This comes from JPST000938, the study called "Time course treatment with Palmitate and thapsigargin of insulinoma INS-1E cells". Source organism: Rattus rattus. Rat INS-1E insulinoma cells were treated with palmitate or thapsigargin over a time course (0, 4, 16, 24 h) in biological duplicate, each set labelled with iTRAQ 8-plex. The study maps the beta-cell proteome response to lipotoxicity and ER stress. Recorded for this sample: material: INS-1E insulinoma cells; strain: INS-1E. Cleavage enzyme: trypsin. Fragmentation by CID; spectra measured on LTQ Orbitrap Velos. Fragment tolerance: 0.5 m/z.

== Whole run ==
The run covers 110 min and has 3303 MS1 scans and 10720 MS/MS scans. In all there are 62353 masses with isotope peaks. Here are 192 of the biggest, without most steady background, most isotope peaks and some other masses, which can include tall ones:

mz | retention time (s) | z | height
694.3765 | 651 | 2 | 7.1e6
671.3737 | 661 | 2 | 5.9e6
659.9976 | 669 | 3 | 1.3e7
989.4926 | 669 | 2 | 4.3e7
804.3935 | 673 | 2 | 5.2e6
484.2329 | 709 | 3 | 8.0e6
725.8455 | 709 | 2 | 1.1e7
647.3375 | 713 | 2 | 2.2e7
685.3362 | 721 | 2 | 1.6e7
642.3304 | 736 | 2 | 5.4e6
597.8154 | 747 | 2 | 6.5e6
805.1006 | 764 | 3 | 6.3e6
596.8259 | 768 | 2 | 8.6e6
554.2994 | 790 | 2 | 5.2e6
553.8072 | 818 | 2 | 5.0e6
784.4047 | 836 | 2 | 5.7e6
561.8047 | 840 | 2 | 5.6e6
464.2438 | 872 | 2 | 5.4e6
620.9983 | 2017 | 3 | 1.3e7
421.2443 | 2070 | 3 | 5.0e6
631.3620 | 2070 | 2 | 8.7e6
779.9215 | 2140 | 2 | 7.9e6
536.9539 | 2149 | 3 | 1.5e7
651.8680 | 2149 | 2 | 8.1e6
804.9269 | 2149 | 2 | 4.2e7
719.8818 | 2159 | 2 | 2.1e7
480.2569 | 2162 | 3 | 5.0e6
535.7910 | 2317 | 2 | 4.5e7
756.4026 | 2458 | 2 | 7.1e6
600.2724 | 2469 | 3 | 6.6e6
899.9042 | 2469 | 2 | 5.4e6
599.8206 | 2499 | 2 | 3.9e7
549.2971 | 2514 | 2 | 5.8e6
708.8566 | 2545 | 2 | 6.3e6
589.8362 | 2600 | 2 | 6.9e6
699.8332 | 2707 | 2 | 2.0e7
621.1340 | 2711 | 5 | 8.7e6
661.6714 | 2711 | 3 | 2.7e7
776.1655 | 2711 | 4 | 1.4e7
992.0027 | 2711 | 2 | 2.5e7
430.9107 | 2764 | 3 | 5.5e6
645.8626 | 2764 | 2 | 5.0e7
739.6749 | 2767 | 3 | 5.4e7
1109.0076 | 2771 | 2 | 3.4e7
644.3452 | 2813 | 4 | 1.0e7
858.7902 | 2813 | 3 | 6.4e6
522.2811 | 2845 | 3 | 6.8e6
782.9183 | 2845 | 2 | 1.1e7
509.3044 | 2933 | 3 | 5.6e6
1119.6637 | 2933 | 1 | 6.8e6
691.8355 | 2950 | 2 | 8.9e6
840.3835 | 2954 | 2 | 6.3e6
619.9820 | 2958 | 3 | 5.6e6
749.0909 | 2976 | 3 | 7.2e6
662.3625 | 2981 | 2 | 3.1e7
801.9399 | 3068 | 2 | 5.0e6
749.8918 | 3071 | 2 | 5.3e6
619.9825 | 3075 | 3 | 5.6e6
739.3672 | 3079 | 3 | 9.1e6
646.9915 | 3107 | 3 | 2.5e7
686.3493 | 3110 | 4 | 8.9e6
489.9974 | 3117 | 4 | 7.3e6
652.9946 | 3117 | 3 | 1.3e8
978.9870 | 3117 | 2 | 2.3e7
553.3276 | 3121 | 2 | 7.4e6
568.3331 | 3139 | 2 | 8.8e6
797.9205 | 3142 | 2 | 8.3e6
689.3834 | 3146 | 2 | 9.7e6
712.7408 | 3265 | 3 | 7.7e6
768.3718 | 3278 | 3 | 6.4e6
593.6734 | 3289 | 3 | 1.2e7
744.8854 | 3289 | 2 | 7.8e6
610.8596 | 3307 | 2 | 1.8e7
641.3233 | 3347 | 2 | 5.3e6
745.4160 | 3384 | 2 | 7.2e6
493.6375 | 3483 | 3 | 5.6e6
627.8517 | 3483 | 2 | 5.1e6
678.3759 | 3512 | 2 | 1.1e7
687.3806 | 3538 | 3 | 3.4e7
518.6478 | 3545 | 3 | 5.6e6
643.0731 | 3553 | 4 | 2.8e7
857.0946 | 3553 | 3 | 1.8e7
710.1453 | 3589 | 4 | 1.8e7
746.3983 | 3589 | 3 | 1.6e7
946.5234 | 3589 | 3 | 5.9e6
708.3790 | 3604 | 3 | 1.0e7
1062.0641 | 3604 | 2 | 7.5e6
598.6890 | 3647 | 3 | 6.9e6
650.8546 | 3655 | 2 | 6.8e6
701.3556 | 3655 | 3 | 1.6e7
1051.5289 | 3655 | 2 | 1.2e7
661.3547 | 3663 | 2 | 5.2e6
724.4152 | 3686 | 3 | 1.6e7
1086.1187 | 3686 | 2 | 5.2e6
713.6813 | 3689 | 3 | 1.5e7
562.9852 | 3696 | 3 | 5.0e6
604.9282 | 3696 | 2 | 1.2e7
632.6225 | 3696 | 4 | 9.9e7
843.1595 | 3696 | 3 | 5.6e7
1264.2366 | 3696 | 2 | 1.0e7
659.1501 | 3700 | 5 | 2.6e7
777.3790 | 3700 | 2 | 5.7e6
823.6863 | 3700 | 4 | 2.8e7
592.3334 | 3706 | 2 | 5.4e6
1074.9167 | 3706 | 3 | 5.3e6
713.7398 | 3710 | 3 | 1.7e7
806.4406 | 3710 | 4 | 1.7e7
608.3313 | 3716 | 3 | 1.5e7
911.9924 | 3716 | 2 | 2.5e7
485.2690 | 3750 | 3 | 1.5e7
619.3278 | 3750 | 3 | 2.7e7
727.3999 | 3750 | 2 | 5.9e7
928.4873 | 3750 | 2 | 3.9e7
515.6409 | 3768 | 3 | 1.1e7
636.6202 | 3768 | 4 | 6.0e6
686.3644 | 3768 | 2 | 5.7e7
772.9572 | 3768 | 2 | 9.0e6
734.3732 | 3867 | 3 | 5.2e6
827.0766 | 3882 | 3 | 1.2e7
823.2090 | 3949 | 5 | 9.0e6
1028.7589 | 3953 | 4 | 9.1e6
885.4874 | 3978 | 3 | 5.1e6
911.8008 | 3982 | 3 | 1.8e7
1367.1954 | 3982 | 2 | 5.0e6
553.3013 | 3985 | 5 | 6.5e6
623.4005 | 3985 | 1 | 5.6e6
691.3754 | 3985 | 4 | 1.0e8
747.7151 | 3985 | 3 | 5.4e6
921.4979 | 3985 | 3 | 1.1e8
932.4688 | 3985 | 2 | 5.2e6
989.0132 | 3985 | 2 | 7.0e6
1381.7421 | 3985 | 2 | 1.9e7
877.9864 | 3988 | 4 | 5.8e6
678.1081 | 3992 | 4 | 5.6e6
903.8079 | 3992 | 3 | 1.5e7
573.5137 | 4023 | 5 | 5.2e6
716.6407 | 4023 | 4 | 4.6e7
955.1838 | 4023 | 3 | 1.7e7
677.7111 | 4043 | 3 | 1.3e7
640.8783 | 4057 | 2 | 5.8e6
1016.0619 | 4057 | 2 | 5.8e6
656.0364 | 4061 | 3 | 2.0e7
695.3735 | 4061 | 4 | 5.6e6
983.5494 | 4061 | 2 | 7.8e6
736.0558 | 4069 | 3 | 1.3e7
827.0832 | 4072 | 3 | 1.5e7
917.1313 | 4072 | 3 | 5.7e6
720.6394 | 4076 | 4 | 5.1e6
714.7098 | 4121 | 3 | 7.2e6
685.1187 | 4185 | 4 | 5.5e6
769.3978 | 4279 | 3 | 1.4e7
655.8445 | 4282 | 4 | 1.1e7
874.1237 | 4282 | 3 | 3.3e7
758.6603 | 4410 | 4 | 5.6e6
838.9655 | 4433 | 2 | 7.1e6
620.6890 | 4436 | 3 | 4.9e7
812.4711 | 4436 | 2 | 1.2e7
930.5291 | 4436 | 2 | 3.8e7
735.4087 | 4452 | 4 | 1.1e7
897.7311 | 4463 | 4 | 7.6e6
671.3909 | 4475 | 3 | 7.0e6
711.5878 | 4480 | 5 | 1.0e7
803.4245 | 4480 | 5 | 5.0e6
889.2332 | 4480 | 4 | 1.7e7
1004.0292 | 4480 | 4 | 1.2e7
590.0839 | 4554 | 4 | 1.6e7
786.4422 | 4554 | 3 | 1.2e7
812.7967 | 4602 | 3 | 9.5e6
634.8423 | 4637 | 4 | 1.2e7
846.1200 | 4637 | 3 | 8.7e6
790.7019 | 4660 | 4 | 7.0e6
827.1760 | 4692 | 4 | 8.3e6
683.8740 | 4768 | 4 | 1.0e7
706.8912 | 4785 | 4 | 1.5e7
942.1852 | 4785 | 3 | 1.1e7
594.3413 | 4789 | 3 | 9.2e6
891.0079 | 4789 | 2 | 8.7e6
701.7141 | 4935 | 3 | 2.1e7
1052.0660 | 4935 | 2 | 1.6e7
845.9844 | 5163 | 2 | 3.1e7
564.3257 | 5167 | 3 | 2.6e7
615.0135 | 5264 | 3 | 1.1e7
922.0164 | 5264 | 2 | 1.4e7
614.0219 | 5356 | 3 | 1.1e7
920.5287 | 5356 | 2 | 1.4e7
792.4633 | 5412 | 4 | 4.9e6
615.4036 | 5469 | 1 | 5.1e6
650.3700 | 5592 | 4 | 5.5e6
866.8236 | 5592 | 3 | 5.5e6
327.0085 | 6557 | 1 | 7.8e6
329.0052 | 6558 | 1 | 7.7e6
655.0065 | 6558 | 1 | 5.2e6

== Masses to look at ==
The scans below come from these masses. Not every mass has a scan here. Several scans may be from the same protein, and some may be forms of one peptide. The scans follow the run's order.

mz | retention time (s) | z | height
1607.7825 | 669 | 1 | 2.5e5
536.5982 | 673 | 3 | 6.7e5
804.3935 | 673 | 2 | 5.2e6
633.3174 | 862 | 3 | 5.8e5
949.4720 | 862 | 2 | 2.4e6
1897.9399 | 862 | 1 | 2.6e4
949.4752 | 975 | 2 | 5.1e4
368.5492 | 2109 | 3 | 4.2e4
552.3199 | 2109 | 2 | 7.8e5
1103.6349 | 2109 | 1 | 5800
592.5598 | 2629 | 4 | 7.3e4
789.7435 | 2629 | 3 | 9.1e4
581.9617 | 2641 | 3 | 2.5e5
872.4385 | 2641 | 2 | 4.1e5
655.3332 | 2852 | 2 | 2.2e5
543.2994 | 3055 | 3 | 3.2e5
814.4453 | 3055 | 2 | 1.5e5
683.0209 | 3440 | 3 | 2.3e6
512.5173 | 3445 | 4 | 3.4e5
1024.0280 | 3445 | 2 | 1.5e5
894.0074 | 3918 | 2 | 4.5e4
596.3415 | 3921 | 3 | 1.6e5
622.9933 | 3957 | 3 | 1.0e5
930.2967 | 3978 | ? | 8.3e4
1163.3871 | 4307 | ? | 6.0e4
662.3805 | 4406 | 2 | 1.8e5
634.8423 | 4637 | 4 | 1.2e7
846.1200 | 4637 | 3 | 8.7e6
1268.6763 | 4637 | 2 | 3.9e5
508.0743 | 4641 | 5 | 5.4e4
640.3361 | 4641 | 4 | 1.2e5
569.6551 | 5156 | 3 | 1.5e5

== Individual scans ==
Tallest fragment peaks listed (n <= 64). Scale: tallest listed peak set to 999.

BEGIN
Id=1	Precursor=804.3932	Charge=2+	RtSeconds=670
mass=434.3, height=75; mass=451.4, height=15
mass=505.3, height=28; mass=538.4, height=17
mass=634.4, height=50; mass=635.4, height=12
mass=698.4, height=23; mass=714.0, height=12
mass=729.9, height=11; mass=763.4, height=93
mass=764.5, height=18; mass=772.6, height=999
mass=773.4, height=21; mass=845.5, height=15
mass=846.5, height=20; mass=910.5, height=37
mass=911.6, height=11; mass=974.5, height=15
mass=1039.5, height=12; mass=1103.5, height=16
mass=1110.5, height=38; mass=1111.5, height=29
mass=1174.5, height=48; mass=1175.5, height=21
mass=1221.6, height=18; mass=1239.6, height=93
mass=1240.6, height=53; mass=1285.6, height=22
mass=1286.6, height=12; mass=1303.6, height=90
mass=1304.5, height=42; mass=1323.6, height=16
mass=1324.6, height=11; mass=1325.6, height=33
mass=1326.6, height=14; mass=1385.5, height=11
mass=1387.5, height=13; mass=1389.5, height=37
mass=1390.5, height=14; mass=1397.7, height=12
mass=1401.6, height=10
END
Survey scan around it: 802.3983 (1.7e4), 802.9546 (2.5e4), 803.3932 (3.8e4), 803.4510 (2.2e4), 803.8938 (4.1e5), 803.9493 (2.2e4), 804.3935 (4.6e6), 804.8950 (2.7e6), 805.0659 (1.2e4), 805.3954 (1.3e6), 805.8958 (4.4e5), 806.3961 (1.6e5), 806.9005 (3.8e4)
Fragment ions: b(2) at 505.3, y(2) at 538.4, b(3) at 634.4, b(3) 13C at 635.4, y(3) at 698.4, b(4) at 763.4, b(4) 13C at 764.5, b(5) at 910.5, b(5) 13C at 911.6, y(7) at 1174.5, y(7) 13C at 1175.5
Candidate: (itraq8)-EAEEM(ox)C(cam)SK(itraq8)
Probability: 0.99
Protein: N(alpha)-acetyltransferase 15, NatA auxiliary subunit (Naa15, D3ZD89, Rattus norvegicus)

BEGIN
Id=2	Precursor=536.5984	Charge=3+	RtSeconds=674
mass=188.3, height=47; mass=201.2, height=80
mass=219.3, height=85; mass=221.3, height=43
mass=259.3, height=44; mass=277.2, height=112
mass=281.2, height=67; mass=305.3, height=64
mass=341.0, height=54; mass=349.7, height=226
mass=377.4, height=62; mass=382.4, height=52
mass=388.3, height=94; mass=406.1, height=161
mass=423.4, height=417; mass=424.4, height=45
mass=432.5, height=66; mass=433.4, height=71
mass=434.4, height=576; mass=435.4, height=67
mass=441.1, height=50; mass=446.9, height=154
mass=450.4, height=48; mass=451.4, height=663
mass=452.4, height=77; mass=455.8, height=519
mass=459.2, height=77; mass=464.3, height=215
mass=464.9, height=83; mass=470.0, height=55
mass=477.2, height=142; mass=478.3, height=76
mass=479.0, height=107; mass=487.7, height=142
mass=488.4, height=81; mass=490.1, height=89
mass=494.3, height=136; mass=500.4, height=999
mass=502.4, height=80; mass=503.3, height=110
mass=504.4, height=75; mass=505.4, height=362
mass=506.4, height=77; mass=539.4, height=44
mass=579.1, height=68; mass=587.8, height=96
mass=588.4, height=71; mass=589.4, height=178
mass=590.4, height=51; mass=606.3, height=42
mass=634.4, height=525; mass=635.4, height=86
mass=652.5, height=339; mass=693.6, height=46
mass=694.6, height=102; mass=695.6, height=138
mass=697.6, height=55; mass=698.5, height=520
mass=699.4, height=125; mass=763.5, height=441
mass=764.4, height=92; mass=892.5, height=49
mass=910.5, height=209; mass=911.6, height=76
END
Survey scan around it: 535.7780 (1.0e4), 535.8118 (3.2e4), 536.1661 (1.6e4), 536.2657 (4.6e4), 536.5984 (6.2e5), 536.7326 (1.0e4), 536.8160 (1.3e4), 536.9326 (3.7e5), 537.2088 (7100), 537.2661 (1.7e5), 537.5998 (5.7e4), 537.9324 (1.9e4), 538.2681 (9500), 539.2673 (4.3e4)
Same neutral mass as scan 1, in a different charge state and at about the same time. The peaks in common include that scan's b(2), b(3), b(4), b(5) and y(3).
Fragment ions: y(3)²⁺ at 349.7, b(4)²⁺ at 382.4, y(4)²⁺ at 423.4, y(1)-H2O at 433.4, b(1) at 434.4, b(1) 13C at 435.4, b(5)-H2O²⁺ at 446.9, y(1) at 451.4, y(1) 13C at 452.4, b(5)²⁺ at 455.8, y(5)-H2O²⁺ at 479.0, y(5)²⁺ at 487.7, b(2) at 505.4, b(2) 13C at 506.4, y(7)²⁺ at 587.8, a(3) at 606.3, b(3) at 634.4, b(3) 13C at 635.4, y(3) at 698.5, y(3) 13C at 699.4, b(4) at 763.5, b(4) 13C at 764.4, b(5)-H2O at 892.5, b(5) at 910.5, b(5) 13C at 911.6
Candidate: (itraq8)-EAEEM(ox)C(cam)SK(itraq8)
Probability: 0.99
Protein: N(alpha)-acetyltransferase 15, NatA auxiliary subunit (Naa15, D3ZD89, Rattus norvegicus)

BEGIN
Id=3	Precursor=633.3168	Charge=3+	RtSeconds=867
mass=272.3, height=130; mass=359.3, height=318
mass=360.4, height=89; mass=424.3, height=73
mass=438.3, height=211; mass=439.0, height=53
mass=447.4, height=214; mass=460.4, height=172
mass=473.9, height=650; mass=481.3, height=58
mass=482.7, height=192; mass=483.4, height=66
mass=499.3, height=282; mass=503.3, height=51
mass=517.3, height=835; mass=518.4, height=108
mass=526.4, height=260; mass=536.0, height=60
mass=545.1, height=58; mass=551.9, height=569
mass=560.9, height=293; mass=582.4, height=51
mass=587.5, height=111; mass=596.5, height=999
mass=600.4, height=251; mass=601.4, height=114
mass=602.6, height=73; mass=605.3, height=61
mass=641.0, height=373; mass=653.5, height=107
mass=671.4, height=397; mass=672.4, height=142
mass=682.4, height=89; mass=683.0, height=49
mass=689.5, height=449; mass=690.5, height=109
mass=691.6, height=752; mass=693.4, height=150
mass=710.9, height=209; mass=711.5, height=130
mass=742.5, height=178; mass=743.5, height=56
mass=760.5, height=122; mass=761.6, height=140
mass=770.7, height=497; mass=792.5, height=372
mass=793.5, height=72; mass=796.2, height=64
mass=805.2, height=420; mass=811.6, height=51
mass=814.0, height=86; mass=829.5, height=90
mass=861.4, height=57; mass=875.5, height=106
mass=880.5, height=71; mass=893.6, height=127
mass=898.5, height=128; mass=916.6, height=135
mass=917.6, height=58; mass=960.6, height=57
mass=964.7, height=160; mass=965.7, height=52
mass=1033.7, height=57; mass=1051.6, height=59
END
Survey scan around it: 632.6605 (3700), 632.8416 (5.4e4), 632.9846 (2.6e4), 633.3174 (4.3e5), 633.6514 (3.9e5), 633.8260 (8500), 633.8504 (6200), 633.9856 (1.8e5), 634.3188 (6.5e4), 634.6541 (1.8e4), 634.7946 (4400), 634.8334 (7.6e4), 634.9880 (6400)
Fragment ions: y(2) at 272.3, y(3) at 359.3, y(3) 13C at 360.4, y(9)²⁺ at 424.3, y(4) at 460.4, y(5)-H2O at 499.3, y(11)²⁺ at 503.3, y(5) at 517.3, y(5) 13C at 518.4, b(8)²⁺ at 526.4, b(9)-H2O²⁺ at 560.9, b(10)-H2O²⁺ at 596.5, y(6)-H2O at 600.4, b(10)²⁺ at 605.3, b(11)²⁺ at 641.0, y(7)-H2O at 671.4, b(12)-H2O²⁺ at 682.4, y(7) at 689.5, y(7) 13C at 690.5, b(12)²⁺ at 691.6, b(4) at 693.4, b(13)-H2O²⁺ at 710.9, y(8)-H2O at 742.5, y(8) at 760.5, b(14)-H2O²⁺ at 761.6, b(14)²⁺ at 770.7, b(5) at 792.5, b(5) 13C at 793.5, b(15)-H2O²⁺ at 805.2, b(15)²⁺ at 814.0, y(9)-H2O at 829.5, b(6)-H2O at 875.5, b(6) at 893.6, y(10)-H2O at 916.6, y(10)-H2O 13C at 917.6, b(7) at 964.7, b(7) 13C at 965.7, b(8)-H2O at 1033.7, b(8) at 1051.6
Candidate: (itraq8)-GSDEVTASSAATGTSPR
Probability: 0.99
Protein: Calpastatin (Cast, P27321, Rattus norvegicus)

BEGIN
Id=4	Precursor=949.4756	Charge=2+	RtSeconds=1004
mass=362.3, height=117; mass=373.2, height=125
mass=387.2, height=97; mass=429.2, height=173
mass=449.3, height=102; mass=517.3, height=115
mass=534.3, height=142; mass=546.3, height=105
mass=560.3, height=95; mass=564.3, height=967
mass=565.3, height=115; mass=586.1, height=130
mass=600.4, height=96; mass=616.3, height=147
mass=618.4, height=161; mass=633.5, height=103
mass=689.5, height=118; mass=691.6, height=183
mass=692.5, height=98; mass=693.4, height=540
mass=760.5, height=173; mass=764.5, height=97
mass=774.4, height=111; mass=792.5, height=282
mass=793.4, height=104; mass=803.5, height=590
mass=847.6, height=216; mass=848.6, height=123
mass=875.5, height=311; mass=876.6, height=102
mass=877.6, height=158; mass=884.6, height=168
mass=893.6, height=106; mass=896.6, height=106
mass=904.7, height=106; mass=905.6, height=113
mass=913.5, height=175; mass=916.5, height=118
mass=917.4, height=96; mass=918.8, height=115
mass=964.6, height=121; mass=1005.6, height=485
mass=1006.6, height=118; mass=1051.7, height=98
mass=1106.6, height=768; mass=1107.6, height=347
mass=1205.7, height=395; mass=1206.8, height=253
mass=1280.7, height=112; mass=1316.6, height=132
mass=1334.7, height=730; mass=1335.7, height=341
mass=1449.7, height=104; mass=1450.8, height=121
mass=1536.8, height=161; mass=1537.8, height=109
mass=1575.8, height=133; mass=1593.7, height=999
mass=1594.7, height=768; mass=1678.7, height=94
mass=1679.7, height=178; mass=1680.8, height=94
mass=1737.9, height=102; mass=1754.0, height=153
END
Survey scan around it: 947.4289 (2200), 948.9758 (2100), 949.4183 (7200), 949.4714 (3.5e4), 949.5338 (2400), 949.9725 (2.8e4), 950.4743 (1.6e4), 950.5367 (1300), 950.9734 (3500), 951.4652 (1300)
The same neutral mass as scan 3, in a different charge state, but 2 min later. The peaks in common include scan 3's b(4), b(5), b(6), b(7), b(8), y(5), y(7) and y(8).
Fragment ions: b(1) at 362.3, b(2) at 449.3, y(5) at 517.3, b(3)-H2O at 546.3, b(3) at 564.3, b(3) 13C at 565.3, y(6)-H2O at 600.4, y(6) at 618.4, y(7) at 689.5, b(4) at 693.4, y(8) at 760.5, a(5) at 764.5, b(5)-H2O at 774.4, b(5) at 792.5, b(5) 13C at 793.4, y(9) at 847.6, y(9) 13C at 848.6, b(6)-H2O at 875.5, b(6)-H2O 13C at 876.6, b(6) at 893.6, b(7) at 964.6, y(11) at 1005.6, y(11) 13C at 1006.6, b(8) at 1051.7, y(12) at 1106.6, y(12) 13C at 1107.6, y(13) at 1205.7, y(13) 13C at 1206.8, b(11) at 1280.7, y(14) at 1334.7, y(14) 13C at 1335.7, y(15) at 1449.7, y(16) at 1536.8, y(16) 13C at 1537.8
Candidate: (itraq8)-GSDEVTASSAATGTSPR
Probability: 0.99
Protein: Calpastatin (Cast, P27321, Rattus norvegicus)

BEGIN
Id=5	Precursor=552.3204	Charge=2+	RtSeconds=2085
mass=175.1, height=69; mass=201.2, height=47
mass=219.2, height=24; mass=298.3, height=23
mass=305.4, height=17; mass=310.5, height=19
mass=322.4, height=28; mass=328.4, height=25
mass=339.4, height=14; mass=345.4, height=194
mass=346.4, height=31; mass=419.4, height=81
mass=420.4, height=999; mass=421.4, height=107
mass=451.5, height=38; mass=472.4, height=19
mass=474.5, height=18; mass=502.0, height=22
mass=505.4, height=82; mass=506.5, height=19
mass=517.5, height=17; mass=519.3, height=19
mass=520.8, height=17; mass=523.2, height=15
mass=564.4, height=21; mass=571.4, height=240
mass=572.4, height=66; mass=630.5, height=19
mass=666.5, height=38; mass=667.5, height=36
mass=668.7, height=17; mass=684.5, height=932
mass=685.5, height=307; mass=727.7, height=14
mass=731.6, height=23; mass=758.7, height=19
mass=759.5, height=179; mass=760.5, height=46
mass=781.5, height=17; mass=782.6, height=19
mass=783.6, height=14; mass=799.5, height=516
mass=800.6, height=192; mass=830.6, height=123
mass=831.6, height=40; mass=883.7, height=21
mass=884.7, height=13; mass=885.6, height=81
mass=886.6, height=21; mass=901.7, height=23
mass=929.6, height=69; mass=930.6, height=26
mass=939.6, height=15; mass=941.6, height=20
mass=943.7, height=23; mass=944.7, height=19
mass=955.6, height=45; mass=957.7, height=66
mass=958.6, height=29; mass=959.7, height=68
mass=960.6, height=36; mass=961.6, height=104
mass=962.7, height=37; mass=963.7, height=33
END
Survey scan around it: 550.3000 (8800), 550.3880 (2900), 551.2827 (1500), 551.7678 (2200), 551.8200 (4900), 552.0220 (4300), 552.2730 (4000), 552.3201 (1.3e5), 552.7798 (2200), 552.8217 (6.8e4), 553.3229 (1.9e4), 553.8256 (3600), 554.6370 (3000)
Fragment ions: y(1) at 175.1, y(3)-NH3 at 328.4, y(3) at 345.4, b(1) at 420.4, b(1) 13C at 421.4, a(2) at 505.4, y(5) at 571.4, y(5) 13C at 572.4, y(6)-H2O at 666.5, y(6) at 684.5, y(6) 13C at 685.5, a(4) at 731.6, b(4) at 759.5, b(4) 13C at 760.5, b(5) at 830.6, b(5) 13C at 831.6, a(6) at 901.7, b(6) at 929.6, b(6) 13C at 930.6
Candidate: (itraq8)-DLPEAVR
Probability: 0.99
Protein: N(alpha)-acetyltransferase 15, NatA auxiliary subunit (Naa15, D3ZD89, Rattus norvegicus)

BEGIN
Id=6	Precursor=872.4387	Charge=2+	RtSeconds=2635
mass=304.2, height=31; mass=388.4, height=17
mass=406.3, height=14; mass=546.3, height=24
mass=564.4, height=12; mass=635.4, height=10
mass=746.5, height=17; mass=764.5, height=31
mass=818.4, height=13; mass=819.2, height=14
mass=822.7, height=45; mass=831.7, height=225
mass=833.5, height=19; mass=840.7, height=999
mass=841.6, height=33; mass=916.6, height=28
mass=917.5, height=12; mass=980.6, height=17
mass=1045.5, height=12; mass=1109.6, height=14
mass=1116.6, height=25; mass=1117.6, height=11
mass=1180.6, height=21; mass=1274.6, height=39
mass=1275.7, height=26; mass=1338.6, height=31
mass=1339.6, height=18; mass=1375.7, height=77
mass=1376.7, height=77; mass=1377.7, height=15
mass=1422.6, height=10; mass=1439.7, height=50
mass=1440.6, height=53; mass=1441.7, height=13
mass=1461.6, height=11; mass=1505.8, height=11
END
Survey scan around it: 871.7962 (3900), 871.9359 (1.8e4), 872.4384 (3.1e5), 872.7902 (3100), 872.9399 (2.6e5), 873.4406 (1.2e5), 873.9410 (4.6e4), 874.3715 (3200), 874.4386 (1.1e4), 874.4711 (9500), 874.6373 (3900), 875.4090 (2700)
Fragment ions: y(2) at 304.2, b(1) at 406.3, b(3) at 564.4, b(4) at 635.4, b(5) at 764.5, y(12) at 1338.6, y(12) 13C at 1339.6, b(11) at 1440.6, b(11) 13C at 1441.7
Candidate: (itraq8)-TGTAEM(ox)SSILEER
Probability: 0.90
Protein: ATP synthase F(1) complex subunit alpha, mitochondrial (Atp5f1a, P15999, Rattus norvegicus)

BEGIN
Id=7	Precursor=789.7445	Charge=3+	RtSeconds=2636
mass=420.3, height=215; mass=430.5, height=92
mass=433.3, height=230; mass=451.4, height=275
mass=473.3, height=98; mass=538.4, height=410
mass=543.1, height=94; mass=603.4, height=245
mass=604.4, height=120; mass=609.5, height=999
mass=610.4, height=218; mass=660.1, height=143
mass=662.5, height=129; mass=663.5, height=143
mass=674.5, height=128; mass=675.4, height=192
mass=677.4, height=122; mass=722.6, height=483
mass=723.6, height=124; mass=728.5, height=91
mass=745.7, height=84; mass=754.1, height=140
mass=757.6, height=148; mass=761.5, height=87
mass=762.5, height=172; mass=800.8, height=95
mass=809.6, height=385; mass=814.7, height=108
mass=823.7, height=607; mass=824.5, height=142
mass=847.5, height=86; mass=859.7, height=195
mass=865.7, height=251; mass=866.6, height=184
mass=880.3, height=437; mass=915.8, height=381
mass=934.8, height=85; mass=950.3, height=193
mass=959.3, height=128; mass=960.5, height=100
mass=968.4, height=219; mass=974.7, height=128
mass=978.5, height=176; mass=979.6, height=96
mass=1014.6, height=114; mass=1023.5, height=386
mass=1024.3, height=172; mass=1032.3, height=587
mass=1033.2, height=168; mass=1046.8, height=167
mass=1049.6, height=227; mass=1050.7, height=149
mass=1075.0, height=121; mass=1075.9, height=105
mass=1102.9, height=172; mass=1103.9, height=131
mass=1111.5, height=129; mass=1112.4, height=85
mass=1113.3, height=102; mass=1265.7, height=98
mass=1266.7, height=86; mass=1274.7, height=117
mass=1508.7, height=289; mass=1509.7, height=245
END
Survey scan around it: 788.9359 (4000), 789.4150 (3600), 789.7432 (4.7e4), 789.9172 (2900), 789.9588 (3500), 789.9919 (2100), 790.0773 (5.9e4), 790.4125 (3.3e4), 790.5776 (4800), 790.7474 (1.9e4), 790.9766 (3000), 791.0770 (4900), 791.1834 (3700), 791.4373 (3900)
Fragment ions: y(5)²⁺ at 430.5, b(1) or y(1)-H2O at 433.3, y(1) at 451.4, y(2) at 538.4, y(3) at 609.5, y(3) 13C at 610.4, y(9)²⁺ at 660.1, b(3) at 663.5, y(4) at 722.6, y(4) 13C at 723.6, b(4)-NH3 at 761.5, b(12)-H2O²⁺ at 814.7, b(12)²⁺ at 823.7, b(5)-H2O at 847.5, y(5) at 859.7, b(13)²⁺ at 880.3, b(14)²⁺ at 915.8, b(15)²⁺ or y(15)-H2O²⁺ at 959.3, y(15)²⁺ at 968.4, y(6) at 974.7, b(6) at 978.5, b(6) 13C at 979.6, b(7) at 1049.6, b(7) 13C at 1050.7, y(7) at 1102.9, y(7) 13C at 1103.9, b(9) at 1265.7, b(9) 13C at 1266.7, b(11) at 1508.7, b(11) 13C at 1509.7
Candidate: (itraq8)-QTEDSLASEQDHLASK(itraq8)
Probability: 0.99
Protein: Kinectin 1 (Ktn1, A0A8I6A4W2, Rattus norvegicus)

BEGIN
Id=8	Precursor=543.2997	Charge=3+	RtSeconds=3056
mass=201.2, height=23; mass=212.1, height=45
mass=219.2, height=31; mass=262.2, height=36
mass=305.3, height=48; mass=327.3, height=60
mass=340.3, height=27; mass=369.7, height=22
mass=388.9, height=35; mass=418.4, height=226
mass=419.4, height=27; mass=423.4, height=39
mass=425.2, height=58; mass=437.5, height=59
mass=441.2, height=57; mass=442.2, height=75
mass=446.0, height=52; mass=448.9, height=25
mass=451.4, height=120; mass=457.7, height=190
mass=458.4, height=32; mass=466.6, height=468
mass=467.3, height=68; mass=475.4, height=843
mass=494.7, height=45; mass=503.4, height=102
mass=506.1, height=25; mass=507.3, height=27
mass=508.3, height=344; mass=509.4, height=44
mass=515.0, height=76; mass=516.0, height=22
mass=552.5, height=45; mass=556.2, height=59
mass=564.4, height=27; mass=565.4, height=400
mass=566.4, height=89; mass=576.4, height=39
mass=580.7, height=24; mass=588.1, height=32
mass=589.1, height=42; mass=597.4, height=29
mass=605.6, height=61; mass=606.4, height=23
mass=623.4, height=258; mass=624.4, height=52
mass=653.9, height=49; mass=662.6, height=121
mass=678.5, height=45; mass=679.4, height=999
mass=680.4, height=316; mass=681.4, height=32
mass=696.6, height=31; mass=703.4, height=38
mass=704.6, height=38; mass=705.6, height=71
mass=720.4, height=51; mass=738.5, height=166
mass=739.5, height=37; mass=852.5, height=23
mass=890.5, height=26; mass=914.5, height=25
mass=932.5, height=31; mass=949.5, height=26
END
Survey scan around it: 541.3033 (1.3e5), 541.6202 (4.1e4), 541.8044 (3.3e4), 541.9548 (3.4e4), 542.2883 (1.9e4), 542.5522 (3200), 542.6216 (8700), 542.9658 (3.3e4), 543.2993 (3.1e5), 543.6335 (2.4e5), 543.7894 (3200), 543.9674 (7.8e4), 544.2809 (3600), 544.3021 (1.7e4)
Fragment ions: b(1) at 418.4, b(1) 13C at 419.4, y(1) at 451.4, y(6)²⁺ at 475.4, b(6)²⁺ at 503.4, y(2) at 508.3, y(2) 13C at 509.4, b(2) at 565.4, b(2) 13C at 566.4, y(3) at 623.4, y(3) 13C at 624.4, b(3) at 679.4, b(3) 13C at 680.4, y(4) at 738.5, y(4) 13C at 739.5, y(5) at 852.5, b(5) at 890.5, y(6) at 949.5
Candidate: (itraq8)-LFNPNDDGK(itraq8)
Probability: 0.99
Protein: N(alpha)-acetyltransferase 15, NatA auxiliary subunit (Naa15, D3ZD89, Rattus norvegicus)

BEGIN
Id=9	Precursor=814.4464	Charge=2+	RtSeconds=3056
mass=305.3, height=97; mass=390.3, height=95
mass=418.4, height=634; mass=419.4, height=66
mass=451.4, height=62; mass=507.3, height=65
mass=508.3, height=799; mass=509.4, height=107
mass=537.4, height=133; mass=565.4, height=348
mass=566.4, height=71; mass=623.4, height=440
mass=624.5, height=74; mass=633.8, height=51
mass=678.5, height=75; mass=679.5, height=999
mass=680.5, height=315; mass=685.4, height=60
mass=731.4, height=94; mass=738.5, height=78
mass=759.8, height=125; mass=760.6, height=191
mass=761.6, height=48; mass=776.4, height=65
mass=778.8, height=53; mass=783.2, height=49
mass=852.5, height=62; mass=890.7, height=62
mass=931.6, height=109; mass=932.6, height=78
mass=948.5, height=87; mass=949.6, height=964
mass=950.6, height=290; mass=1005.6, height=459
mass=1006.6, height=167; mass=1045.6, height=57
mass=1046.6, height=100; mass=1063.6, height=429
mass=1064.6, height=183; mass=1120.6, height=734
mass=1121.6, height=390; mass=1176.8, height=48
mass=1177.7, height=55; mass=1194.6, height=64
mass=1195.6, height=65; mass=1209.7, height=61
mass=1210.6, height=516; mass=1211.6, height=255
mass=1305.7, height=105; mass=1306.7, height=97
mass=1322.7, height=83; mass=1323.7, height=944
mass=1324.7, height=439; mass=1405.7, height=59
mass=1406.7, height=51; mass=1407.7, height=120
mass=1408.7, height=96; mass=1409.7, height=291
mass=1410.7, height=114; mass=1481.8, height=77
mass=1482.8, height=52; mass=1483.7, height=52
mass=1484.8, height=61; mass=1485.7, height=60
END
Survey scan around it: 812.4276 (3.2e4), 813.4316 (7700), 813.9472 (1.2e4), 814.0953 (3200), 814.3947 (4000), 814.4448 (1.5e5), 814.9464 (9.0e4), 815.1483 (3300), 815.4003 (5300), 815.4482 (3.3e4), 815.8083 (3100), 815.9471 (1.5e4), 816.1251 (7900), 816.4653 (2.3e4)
The same neutral mass as scan 8, in a different charge state and at about the same time. Shared peaks include that scan's b(3), b(5), y(1), y(2), y(3), y(4), y(5) and y(6).
Fragment ions: a(1) at 390.3, b(1) at 418.4, b(1) 13C at 419.4, y(1) at 451.4, y(2) at 508.3, y(2) 13C at 509.4, a(2) at 537.4, b(2) at 565.4, b(2) 13C at 566.4, y(3) at 623.4, y(3) 13C at 624.5, b(3) at 679.5, b(3) 13C at 680.5, y(4) at 738.5, b(4) at 776.4, y(5) at 852.5, b(5) at 890.7, y(6)-H2O at 931.6, y(6) at 949.6, y(6) 13C at 950.6, b(6) at 1005.6, b(6) 13C at 1006.6, y(7)-H2O at 1045.6, y(7)-NH3 at 1046.6, y(7) at 1063.6, y(7) 13C at 1064.6, b(7) at 1120.6, b(7) 13C at 1121.6, b(8) at 1177.7, y(8) at 1210.6, y(8) 13C at 1211.6
Candidate: (itraq8)-LFNPNDDGK(itraq8)
Probability: 0.99
Protein: N(alpha)-acetyltransferase 15, NatA auxiliary subunit (Naa15, D3ZD89, Rattus norvegicus)

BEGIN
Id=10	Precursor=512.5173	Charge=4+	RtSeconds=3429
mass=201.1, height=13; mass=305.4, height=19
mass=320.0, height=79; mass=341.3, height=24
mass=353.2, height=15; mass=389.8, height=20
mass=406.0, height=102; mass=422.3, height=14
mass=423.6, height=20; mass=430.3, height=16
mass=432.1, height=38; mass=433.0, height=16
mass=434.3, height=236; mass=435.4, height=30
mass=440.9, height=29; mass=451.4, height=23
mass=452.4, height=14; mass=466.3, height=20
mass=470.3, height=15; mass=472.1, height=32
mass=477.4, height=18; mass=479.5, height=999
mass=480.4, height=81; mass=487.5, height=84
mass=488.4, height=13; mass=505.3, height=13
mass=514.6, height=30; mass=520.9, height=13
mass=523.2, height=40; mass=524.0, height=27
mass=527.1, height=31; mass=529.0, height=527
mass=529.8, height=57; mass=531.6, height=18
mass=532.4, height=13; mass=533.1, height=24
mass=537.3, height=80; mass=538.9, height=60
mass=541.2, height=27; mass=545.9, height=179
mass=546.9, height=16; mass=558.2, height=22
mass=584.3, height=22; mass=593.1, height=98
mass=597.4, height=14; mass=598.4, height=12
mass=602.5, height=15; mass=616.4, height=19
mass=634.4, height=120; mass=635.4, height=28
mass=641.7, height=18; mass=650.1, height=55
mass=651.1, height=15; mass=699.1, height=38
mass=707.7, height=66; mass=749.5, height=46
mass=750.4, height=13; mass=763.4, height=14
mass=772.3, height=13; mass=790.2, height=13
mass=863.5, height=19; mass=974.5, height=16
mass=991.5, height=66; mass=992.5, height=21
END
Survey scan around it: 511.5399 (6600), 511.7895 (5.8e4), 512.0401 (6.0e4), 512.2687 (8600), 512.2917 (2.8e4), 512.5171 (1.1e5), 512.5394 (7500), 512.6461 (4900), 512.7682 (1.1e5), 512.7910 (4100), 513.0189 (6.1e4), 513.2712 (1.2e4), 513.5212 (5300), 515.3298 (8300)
Fragment ions: y(7)²⁺ at 406.0, b(1) at 434.3, b(1) 13C at 435.4, y(8)²⁺ at 479.5, b(2)-H2O or b(6)-H2O²⁺ at 487.5, y(9)²⁺ at 529.0, b(7)²⁺ at 545.9, y(10)²⁺ at 593.1, b(3) at 634.4, b(3) 13C at 635.4, y(11)²⁺ at 650.1, y(12)²⁺ at 707.7, b(4) at 749.5, b(4) 13C at 750.4, b(6) at 991.5, b(6) 13C at 992.5
Candidate: (itraq8)-EAEDNQVFGDLPRPR
Probability: 0.99
Protein: AKT1 substrate 1 (Proline-rich) (Predicted), isoform CRA_e (Akt1s1_predicted, A6JAT0, Rattus norvegicus)

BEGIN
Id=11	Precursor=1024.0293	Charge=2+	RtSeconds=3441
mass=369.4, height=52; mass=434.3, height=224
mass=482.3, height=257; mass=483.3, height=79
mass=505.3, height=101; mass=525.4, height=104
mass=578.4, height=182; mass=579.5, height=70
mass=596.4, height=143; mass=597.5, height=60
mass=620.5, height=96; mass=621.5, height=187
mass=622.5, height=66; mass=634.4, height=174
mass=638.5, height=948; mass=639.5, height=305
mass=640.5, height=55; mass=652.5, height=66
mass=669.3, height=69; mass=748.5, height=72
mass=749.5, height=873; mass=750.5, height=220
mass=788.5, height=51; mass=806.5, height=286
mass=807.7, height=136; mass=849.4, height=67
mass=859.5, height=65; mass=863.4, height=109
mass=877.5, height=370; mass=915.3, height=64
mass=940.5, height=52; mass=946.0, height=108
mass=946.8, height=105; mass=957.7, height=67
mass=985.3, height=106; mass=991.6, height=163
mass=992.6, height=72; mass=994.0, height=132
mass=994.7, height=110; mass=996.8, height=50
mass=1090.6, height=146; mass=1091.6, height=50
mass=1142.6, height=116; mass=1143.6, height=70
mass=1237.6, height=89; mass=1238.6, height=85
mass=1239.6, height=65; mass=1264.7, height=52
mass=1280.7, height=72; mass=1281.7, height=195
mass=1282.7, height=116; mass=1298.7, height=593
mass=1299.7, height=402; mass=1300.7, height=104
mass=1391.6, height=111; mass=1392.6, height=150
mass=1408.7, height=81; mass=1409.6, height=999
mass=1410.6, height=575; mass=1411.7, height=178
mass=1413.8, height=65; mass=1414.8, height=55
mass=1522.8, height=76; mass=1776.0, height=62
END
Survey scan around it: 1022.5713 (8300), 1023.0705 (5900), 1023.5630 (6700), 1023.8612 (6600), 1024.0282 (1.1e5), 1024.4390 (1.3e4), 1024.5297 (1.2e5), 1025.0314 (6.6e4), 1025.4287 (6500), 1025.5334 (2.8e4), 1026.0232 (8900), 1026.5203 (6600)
Same neutral mass as scan 10, at another charge and at about the same time. The peaks in common include scan 10's b(1), b(3), b(4) and b(6).
Fragment ions: b(1) at 434.3, b(2) at 505.3, y(4) at 525.4, y(5)-H2O at 620.5, y(5)-NH3 at 621.5, y(5)-NH3 13C at 622.5, b(3) at 634.4, y(5) at 638.5, y(5) 13C at 639.5, b(4) at 749.5, b(4) 13C at 750.5, y(14)²⁺ at 807.7, b(5) at 863.4, y(8)-NH3 at 940.5, y(8) at 957.7, b(6) at 991.6, b(6) 13C at 992.6, b(7) at 1090.6, b(7) 13C at 1091.6, b(8) at 1237.6, b(8) 13C at 1238.6, y(11)-H2O at 1280.7, y(11)-NH3 at 1281.7, y(11)-NH3 13C at 1282.7, y(11) at 1298.7, y(11) 13C at 1299.7, b(10)-H2O at 1391.6, b(10)-NH3 at 1392.6, b(10) at 1409.6, b(10) 13C at 1410.6, y(12) at 1413.8, y(12) 13C at 1414.8, b(11) at 1522.8, b(13) at 1776.0
Candidate: (itraq8)-EAEDNQVFGDLPRPR
Probability: 0.99
Protein: AKT1 substrate 1 (Proline-rich) (Predicted), isoform CRA_e (Akt1s1_predicted, A6JAT0, Rattus norvegicus)

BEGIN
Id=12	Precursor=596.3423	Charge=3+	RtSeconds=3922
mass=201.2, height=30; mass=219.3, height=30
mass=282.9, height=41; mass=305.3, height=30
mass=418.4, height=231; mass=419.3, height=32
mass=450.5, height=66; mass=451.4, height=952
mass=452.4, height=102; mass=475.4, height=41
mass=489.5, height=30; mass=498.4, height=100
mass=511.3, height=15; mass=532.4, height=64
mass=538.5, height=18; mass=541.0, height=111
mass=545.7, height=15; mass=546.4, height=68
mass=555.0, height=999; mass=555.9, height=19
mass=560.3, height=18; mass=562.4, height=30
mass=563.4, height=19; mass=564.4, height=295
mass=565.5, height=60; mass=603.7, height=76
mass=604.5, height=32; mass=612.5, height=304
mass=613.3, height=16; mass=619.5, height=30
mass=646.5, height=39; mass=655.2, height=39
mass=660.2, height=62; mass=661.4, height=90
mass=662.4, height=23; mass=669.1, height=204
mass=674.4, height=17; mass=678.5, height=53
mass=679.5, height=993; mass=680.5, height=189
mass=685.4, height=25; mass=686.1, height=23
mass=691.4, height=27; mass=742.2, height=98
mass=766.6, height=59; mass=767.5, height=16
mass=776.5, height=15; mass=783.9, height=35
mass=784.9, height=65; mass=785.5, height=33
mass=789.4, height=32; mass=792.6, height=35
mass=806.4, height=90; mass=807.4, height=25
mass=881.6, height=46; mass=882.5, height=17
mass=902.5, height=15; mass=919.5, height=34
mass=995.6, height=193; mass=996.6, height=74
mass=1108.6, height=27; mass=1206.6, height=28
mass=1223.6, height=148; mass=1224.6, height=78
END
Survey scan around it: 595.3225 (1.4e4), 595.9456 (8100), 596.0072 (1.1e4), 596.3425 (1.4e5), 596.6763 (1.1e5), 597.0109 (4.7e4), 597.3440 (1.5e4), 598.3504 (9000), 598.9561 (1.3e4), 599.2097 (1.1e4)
Fragment ions: y(2)²⁺ at 282.9, b(1) at 418.4, b(1) 13C at 419.3, y(1) at 451.4, y(1) 13C at 452.4, b(2) at 475.4, b(7)²⁺ at 498.4, b(8)²⁺ at 555.0, b(3) at 562.4, y(2) at 564.4, y(2) 13C at 565.5, b(9)²⁺ at 612.5, b(4) at 619.5, b(10)²⁺ at 669.1, y(3) at 679.5, y(3) 13C at 680.5, y(10)²⁺ at 685.4, b(5) at 766.6, b(5) 13C at 767.5, y(4) at 792.6, b(6) at 881.6, b(6) 13C at 882.5, b(7) at 995.6, b(7) 13C at 996.6, b(8) at 1108.6, b(9)-NH3 at 1206.6, b(9) at 1223.6, b(9) 13C at 1224.6
Candidate: (itraq8)-IGSGFDNIDIK(itraq8)
Probability: 0.99
Protein: C-terminal-binding protein 1 (Ctbp1, Q9Z2F5, Rattus norvegicus)

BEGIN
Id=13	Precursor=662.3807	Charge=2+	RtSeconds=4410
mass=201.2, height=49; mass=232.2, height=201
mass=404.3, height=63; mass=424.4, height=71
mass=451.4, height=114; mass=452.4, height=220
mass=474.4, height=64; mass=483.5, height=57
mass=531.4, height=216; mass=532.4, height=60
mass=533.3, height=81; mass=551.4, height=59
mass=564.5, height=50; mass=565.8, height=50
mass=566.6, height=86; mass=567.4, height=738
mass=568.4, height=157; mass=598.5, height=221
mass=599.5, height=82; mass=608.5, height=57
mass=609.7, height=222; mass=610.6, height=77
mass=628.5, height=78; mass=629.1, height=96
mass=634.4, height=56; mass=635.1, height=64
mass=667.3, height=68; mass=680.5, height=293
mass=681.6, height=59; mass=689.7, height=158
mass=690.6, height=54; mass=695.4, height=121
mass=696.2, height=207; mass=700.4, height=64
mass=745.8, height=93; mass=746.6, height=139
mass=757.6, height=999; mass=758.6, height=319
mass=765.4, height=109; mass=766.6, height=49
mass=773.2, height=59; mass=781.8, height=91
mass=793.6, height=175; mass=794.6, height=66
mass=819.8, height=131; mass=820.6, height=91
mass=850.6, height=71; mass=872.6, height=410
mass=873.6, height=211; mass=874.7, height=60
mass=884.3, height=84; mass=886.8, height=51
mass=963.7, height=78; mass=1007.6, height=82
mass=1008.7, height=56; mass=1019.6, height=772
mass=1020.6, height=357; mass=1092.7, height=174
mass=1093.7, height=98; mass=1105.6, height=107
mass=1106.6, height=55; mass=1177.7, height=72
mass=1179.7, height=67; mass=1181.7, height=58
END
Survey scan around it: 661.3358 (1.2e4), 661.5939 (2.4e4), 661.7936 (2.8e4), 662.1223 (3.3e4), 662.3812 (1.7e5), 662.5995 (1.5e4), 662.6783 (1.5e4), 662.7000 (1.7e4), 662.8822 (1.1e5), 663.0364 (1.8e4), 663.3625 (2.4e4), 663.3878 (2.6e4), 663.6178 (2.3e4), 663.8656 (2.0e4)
Fragment ions: y(2) at 232.2, a(1) at 424.4, b(1) at 452.4, y(4) at 474.4, y(5) at 531.4, y(5) 13C at 532.4, b(2) at 567.4, b(2) 13C at 568.4, b(3) at 680.5, b(3) 13C at 681.6, y(7) at 757.6, y(7) 13C at 758.6, b(4) at 793.6, b(4) 13C at 794.6, b(5) at 850.6, y(8) at 872.6, y(8) 13C at 873.6, b(6) at 963.7, b(7) at 1092.7, b(7) 13C at 1093.7
Candidate: (itraq8)-FDLIGLEGR
Probability: 0.99
Protein: Snf2-related CREBBP activator protein (Srcap, A0A8I5ZYJ1, Rattus norvegicus)

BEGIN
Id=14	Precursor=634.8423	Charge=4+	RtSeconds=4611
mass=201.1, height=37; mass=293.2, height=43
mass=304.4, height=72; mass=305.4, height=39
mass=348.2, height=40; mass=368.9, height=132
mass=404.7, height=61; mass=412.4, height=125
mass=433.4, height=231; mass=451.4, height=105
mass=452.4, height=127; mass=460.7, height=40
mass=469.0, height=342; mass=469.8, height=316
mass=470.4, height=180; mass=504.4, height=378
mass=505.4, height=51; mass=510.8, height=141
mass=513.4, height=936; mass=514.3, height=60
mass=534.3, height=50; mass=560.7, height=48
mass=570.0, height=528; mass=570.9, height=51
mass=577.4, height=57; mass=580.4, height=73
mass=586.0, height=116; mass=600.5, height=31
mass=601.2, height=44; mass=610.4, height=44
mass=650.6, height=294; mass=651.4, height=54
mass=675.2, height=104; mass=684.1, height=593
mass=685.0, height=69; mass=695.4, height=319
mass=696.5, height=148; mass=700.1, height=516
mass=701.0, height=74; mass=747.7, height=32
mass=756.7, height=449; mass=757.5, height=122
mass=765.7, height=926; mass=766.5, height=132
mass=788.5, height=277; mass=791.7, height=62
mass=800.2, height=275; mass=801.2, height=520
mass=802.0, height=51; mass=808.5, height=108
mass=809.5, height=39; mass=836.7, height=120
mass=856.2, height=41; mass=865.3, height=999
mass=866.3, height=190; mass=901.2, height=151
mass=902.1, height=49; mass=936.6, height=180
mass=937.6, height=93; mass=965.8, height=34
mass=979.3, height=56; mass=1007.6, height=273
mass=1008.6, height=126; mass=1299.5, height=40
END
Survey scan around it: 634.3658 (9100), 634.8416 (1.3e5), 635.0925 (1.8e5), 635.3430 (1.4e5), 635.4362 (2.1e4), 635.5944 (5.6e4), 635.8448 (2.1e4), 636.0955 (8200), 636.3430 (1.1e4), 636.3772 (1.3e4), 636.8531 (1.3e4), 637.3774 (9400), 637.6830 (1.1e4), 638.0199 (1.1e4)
Fragment ions: y(2)²⁺ at 304.4, y(3)²⁺ at 368.9, y(4)²⁺ at 412.4, b(5)²⁺ at 433.4, b(1) at 452.4, b(6)²⁺ at 469.0, b(7)²⁺ at 504.4, y(10)³⁺ at 510.8, y(6)²⁺ at 513.4, y(7)²⁺ at 570.0, b(2) at 580.4, b(8)²⁺ at 586.0, y(8)-H2O²⁺ at 610.4, b(9)²⁺ at 650.6, y(9)-H2O²⁺ at 675.2, y(9)²⁺ at 684.1, b(3) at 695.4, b(3) 13C at 696.5, b(10)²⁺ at 700.1, b(11)-H2O²⁺ at 747.7, b(11)²⁺ at 756.7, y(10)²⁺ at 765.7, b(12)²⁺ at 800.2, y(11)²⁺ at 801.2, b(4) at 808.5, b(4) 13C at 809.5, y(12)²⁺ at 836.7, y(13)-H2O²⁺ at 856.2, y(13)²⁺ at 865.3, b(14)²⁺ at 901.2, b(6) at 936.6, b(6) 13C at 937.6, b(15)²⁺ at 965.8, y(15)²⁺ at 979.3, b(7) at 1007.6, b(7) 13C at 1008.6, b(9) at 1299.5
Candidate: (itraq8)-FQDLGAAYEVLSDSEK(itraq8)R
Probability: 0.99
Protein: DnaJ homolog subfamily B member 11 (Dnajb11, Q6TUG0, Rattus norvegicus)

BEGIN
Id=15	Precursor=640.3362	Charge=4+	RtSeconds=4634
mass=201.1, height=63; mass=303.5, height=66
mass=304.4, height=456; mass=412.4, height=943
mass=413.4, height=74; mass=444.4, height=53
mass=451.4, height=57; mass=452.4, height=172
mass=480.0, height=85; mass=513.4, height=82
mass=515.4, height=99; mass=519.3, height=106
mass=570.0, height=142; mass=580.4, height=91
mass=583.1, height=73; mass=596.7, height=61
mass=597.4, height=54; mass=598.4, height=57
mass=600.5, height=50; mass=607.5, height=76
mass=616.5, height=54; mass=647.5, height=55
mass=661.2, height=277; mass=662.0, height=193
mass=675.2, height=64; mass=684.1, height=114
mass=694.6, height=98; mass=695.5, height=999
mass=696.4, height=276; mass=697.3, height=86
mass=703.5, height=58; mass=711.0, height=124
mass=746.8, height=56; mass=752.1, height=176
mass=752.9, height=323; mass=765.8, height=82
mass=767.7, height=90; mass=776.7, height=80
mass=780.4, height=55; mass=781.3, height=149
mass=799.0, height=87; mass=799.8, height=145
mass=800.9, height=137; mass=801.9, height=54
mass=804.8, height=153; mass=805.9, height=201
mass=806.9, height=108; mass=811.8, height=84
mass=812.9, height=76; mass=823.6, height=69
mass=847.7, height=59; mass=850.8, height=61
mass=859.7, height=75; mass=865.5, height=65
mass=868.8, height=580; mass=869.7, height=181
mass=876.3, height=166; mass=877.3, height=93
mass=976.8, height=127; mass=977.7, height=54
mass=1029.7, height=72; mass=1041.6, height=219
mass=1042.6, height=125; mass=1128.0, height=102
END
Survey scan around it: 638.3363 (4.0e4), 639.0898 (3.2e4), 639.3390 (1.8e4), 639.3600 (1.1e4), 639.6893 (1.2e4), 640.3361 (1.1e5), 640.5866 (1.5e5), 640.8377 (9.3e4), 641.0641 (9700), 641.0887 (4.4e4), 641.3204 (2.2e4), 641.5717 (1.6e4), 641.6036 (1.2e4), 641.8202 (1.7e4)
Fragment ions: none made
Candidate: unassigned

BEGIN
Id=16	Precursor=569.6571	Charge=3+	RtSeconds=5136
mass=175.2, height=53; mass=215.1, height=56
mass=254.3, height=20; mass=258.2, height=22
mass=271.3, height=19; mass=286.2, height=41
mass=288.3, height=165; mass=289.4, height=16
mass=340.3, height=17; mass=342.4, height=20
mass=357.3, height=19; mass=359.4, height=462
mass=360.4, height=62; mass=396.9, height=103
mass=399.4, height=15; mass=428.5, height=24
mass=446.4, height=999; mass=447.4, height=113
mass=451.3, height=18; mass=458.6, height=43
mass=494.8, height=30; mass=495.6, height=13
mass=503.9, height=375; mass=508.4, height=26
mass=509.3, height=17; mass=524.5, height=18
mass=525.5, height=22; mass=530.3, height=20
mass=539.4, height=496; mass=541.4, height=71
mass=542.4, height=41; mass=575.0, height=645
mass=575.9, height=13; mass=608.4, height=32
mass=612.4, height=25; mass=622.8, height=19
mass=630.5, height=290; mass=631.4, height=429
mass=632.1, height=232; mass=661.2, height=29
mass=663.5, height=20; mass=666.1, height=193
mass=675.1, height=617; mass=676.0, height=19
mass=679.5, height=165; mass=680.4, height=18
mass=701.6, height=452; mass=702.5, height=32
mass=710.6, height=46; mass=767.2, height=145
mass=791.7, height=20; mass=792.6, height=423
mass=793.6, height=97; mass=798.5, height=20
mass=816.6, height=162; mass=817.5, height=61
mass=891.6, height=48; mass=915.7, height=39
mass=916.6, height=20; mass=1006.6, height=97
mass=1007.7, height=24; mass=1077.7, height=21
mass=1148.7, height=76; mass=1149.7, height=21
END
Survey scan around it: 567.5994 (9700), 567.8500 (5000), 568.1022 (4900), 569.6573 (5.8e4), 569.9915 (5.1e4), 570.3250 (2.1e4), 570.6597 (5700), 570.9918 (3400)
Fragment ions: y(1) at 175.2, y(2) at 288.3, y(6)²⁺ at 359.4, b(5)²⁺ at 396.9, b(6)²⁺ at 446.4, y(8)²⁺ at 458.6, b(8)²⁺ at 539.4, y(5)-H2O at 612.4, y(5) at 630.5, b(11)-H2O²⁺ at 701.6, b(11)²⁺ at 710.6, b(12)²⁺ at 767.2, b(5) at 792.6, b(5) 13C at 793.6, y(7)-H2O at 798.5, y(7) at 816.6, y(7) 13C at 817.5, b(6) at 891.6, y(8) at 915.7, y(8) 13C at 916.6, b(8) at 1077.7
Candidate: (itraq8)-EETAGVVSTQLIR
Probability: 0.90
Protein: Rano class II histocompatibility antigen, B-1 beta chain (RT1-Bb, P29826, Rattus norvegicus)

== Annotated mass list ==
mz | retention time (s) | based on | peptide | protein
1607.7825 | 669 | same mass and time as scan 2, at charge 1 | (itraq8)-EAEEM(ox)C(cam)SK(itraq8) | Naa15
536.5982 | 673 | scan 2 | (itraq8)-EAEEM(ox)C(cam)SK(itraq8) | Naa15
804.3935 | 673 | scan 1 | (itraq8)-EAEEM(ox)C(cam)SK(itraq8) | Naa15
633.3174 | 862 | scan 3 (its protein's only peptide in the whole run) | (itraq8)-GSDEVTASSAATGTSPR | Cast (rests on one peptide)
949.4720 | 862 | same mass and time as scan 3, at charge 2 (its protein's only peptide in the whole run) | (itraq8)-GSDEVTASSAATGTSPR | Cast (rests on one peptide)
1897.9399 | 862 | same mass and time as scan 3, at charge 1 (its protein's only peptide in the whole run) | (itraq8)-GSDEVTASSAATGTSPR | Cast (rests on one peptide)
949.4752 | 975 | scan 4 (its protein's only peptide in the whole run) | (itraq8)-GSDEVTASSAATGTSPR | Cast (rests on one peptide)
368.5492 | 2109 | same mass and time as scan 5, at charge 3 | (itraq8)-DLPEAVR | Naa15
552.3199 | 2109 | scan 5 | (itraq8)-DLPEAVR | Naa15
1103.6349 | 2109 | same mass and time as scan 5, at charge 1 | (itraq8)-DLPEAVR | Naa15
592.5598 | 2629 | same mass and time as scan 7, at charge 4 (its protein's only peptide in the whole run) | (itraq8)-QTEDSLASEQDHLASK(itraq8) | Ktn1 (rests on one peptide)
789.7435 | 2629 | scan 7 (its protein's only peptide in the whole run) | (itraq8)-QTEDSLASEQDHLASK(itraq8) | Ktn1 (rests on one peptide)
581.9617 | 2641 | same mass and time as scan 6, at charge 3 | (itraq8)-TGTAEM(ox)SSILEER | Atp5f1a
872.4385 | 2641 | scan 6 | (itraq8)-TGTAEM(ox)SSILEER | Atp5f1a
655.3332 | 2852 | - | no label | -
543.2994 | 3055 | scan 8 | (itraq8)-LFNPNDDGK(itraq8) | Naa15
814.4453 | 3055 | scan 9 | (itraq8)-LFNPNDDGK(itraq8) | Naa15
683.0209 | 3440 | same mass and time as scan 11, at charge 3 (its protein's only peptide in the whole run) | (itraq8)-EAEDNQVFGDLPRPR | AKT1 substrate 1 (Proline-rich) (Predicted), isoform CRA_e (A6JAT0) (rests on one peptide)
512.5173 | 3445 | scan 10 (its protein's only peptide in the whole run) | (itraq8)-EAEDNQVFGDLPRPR | AKT1 substrate 1 (Proline-rich) (Predicted), isoform CRA_e (A6JAT0) (rests on one peptide)
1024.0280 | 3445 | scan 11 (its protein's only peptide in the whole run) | (itraq8)-EAEDNQVFGDLPRPR | AKT1 substrate 1 (Proline-rich) (Predicted), isoform CRA_e (A6JAT0) (rests on one peptide)
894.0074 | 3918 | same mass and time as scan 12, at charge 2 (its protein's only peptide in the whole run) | (itraq8)-IGSGFDNIDIK(itraq8) | Ctbp1 (rests on one peptide)
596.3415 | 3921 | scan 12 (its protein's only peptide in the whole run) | (itraq8)-IGSGFDNIDIK(itraq8) | Ctbp1 (rests on one peptide)
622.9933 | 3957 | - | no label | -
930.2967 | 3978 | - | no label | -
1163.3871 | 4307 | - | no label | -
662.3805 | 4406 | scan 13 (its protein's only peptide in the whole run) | (itraq8)-FDLIGLEGR | Srcap (rests on one peptide)
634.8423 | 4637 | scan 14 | (itraq8)-FQDLGAAYEVLSDSEK(itraq8)R | Dnajb11
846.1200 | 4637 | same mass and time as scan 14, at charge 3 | (itraq8)-FQDLGAAYEVLSDSEK(itraq8)R | Dnajb11
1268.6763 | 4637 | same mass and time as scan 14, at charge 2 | (itraq8)-FQDLGAAYEVLSDSEK(itraq8)R | Dnajb11
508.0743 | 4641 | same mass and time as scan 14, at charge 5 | (itraq8)-FQDLGAAYEVLSDSEK(itraq8)R | Dnajb11
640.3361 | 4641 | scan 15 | no label | -
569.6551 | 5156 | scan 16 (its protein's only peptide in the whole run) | (itraq8)-EETAGVVSTQLIR | RT1-Bb (rests on one peptide)

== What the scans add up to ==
- Scans 1, 2, 5, 8 and 9: 3 peptides of N(alpha)-acetyltransferase 15, NatA auxiliary subunit (Naa15, D3ZD89, Rattus norvegicus). These scans cover residues 358-366, 460-467 and 724-730 of its 865 residues.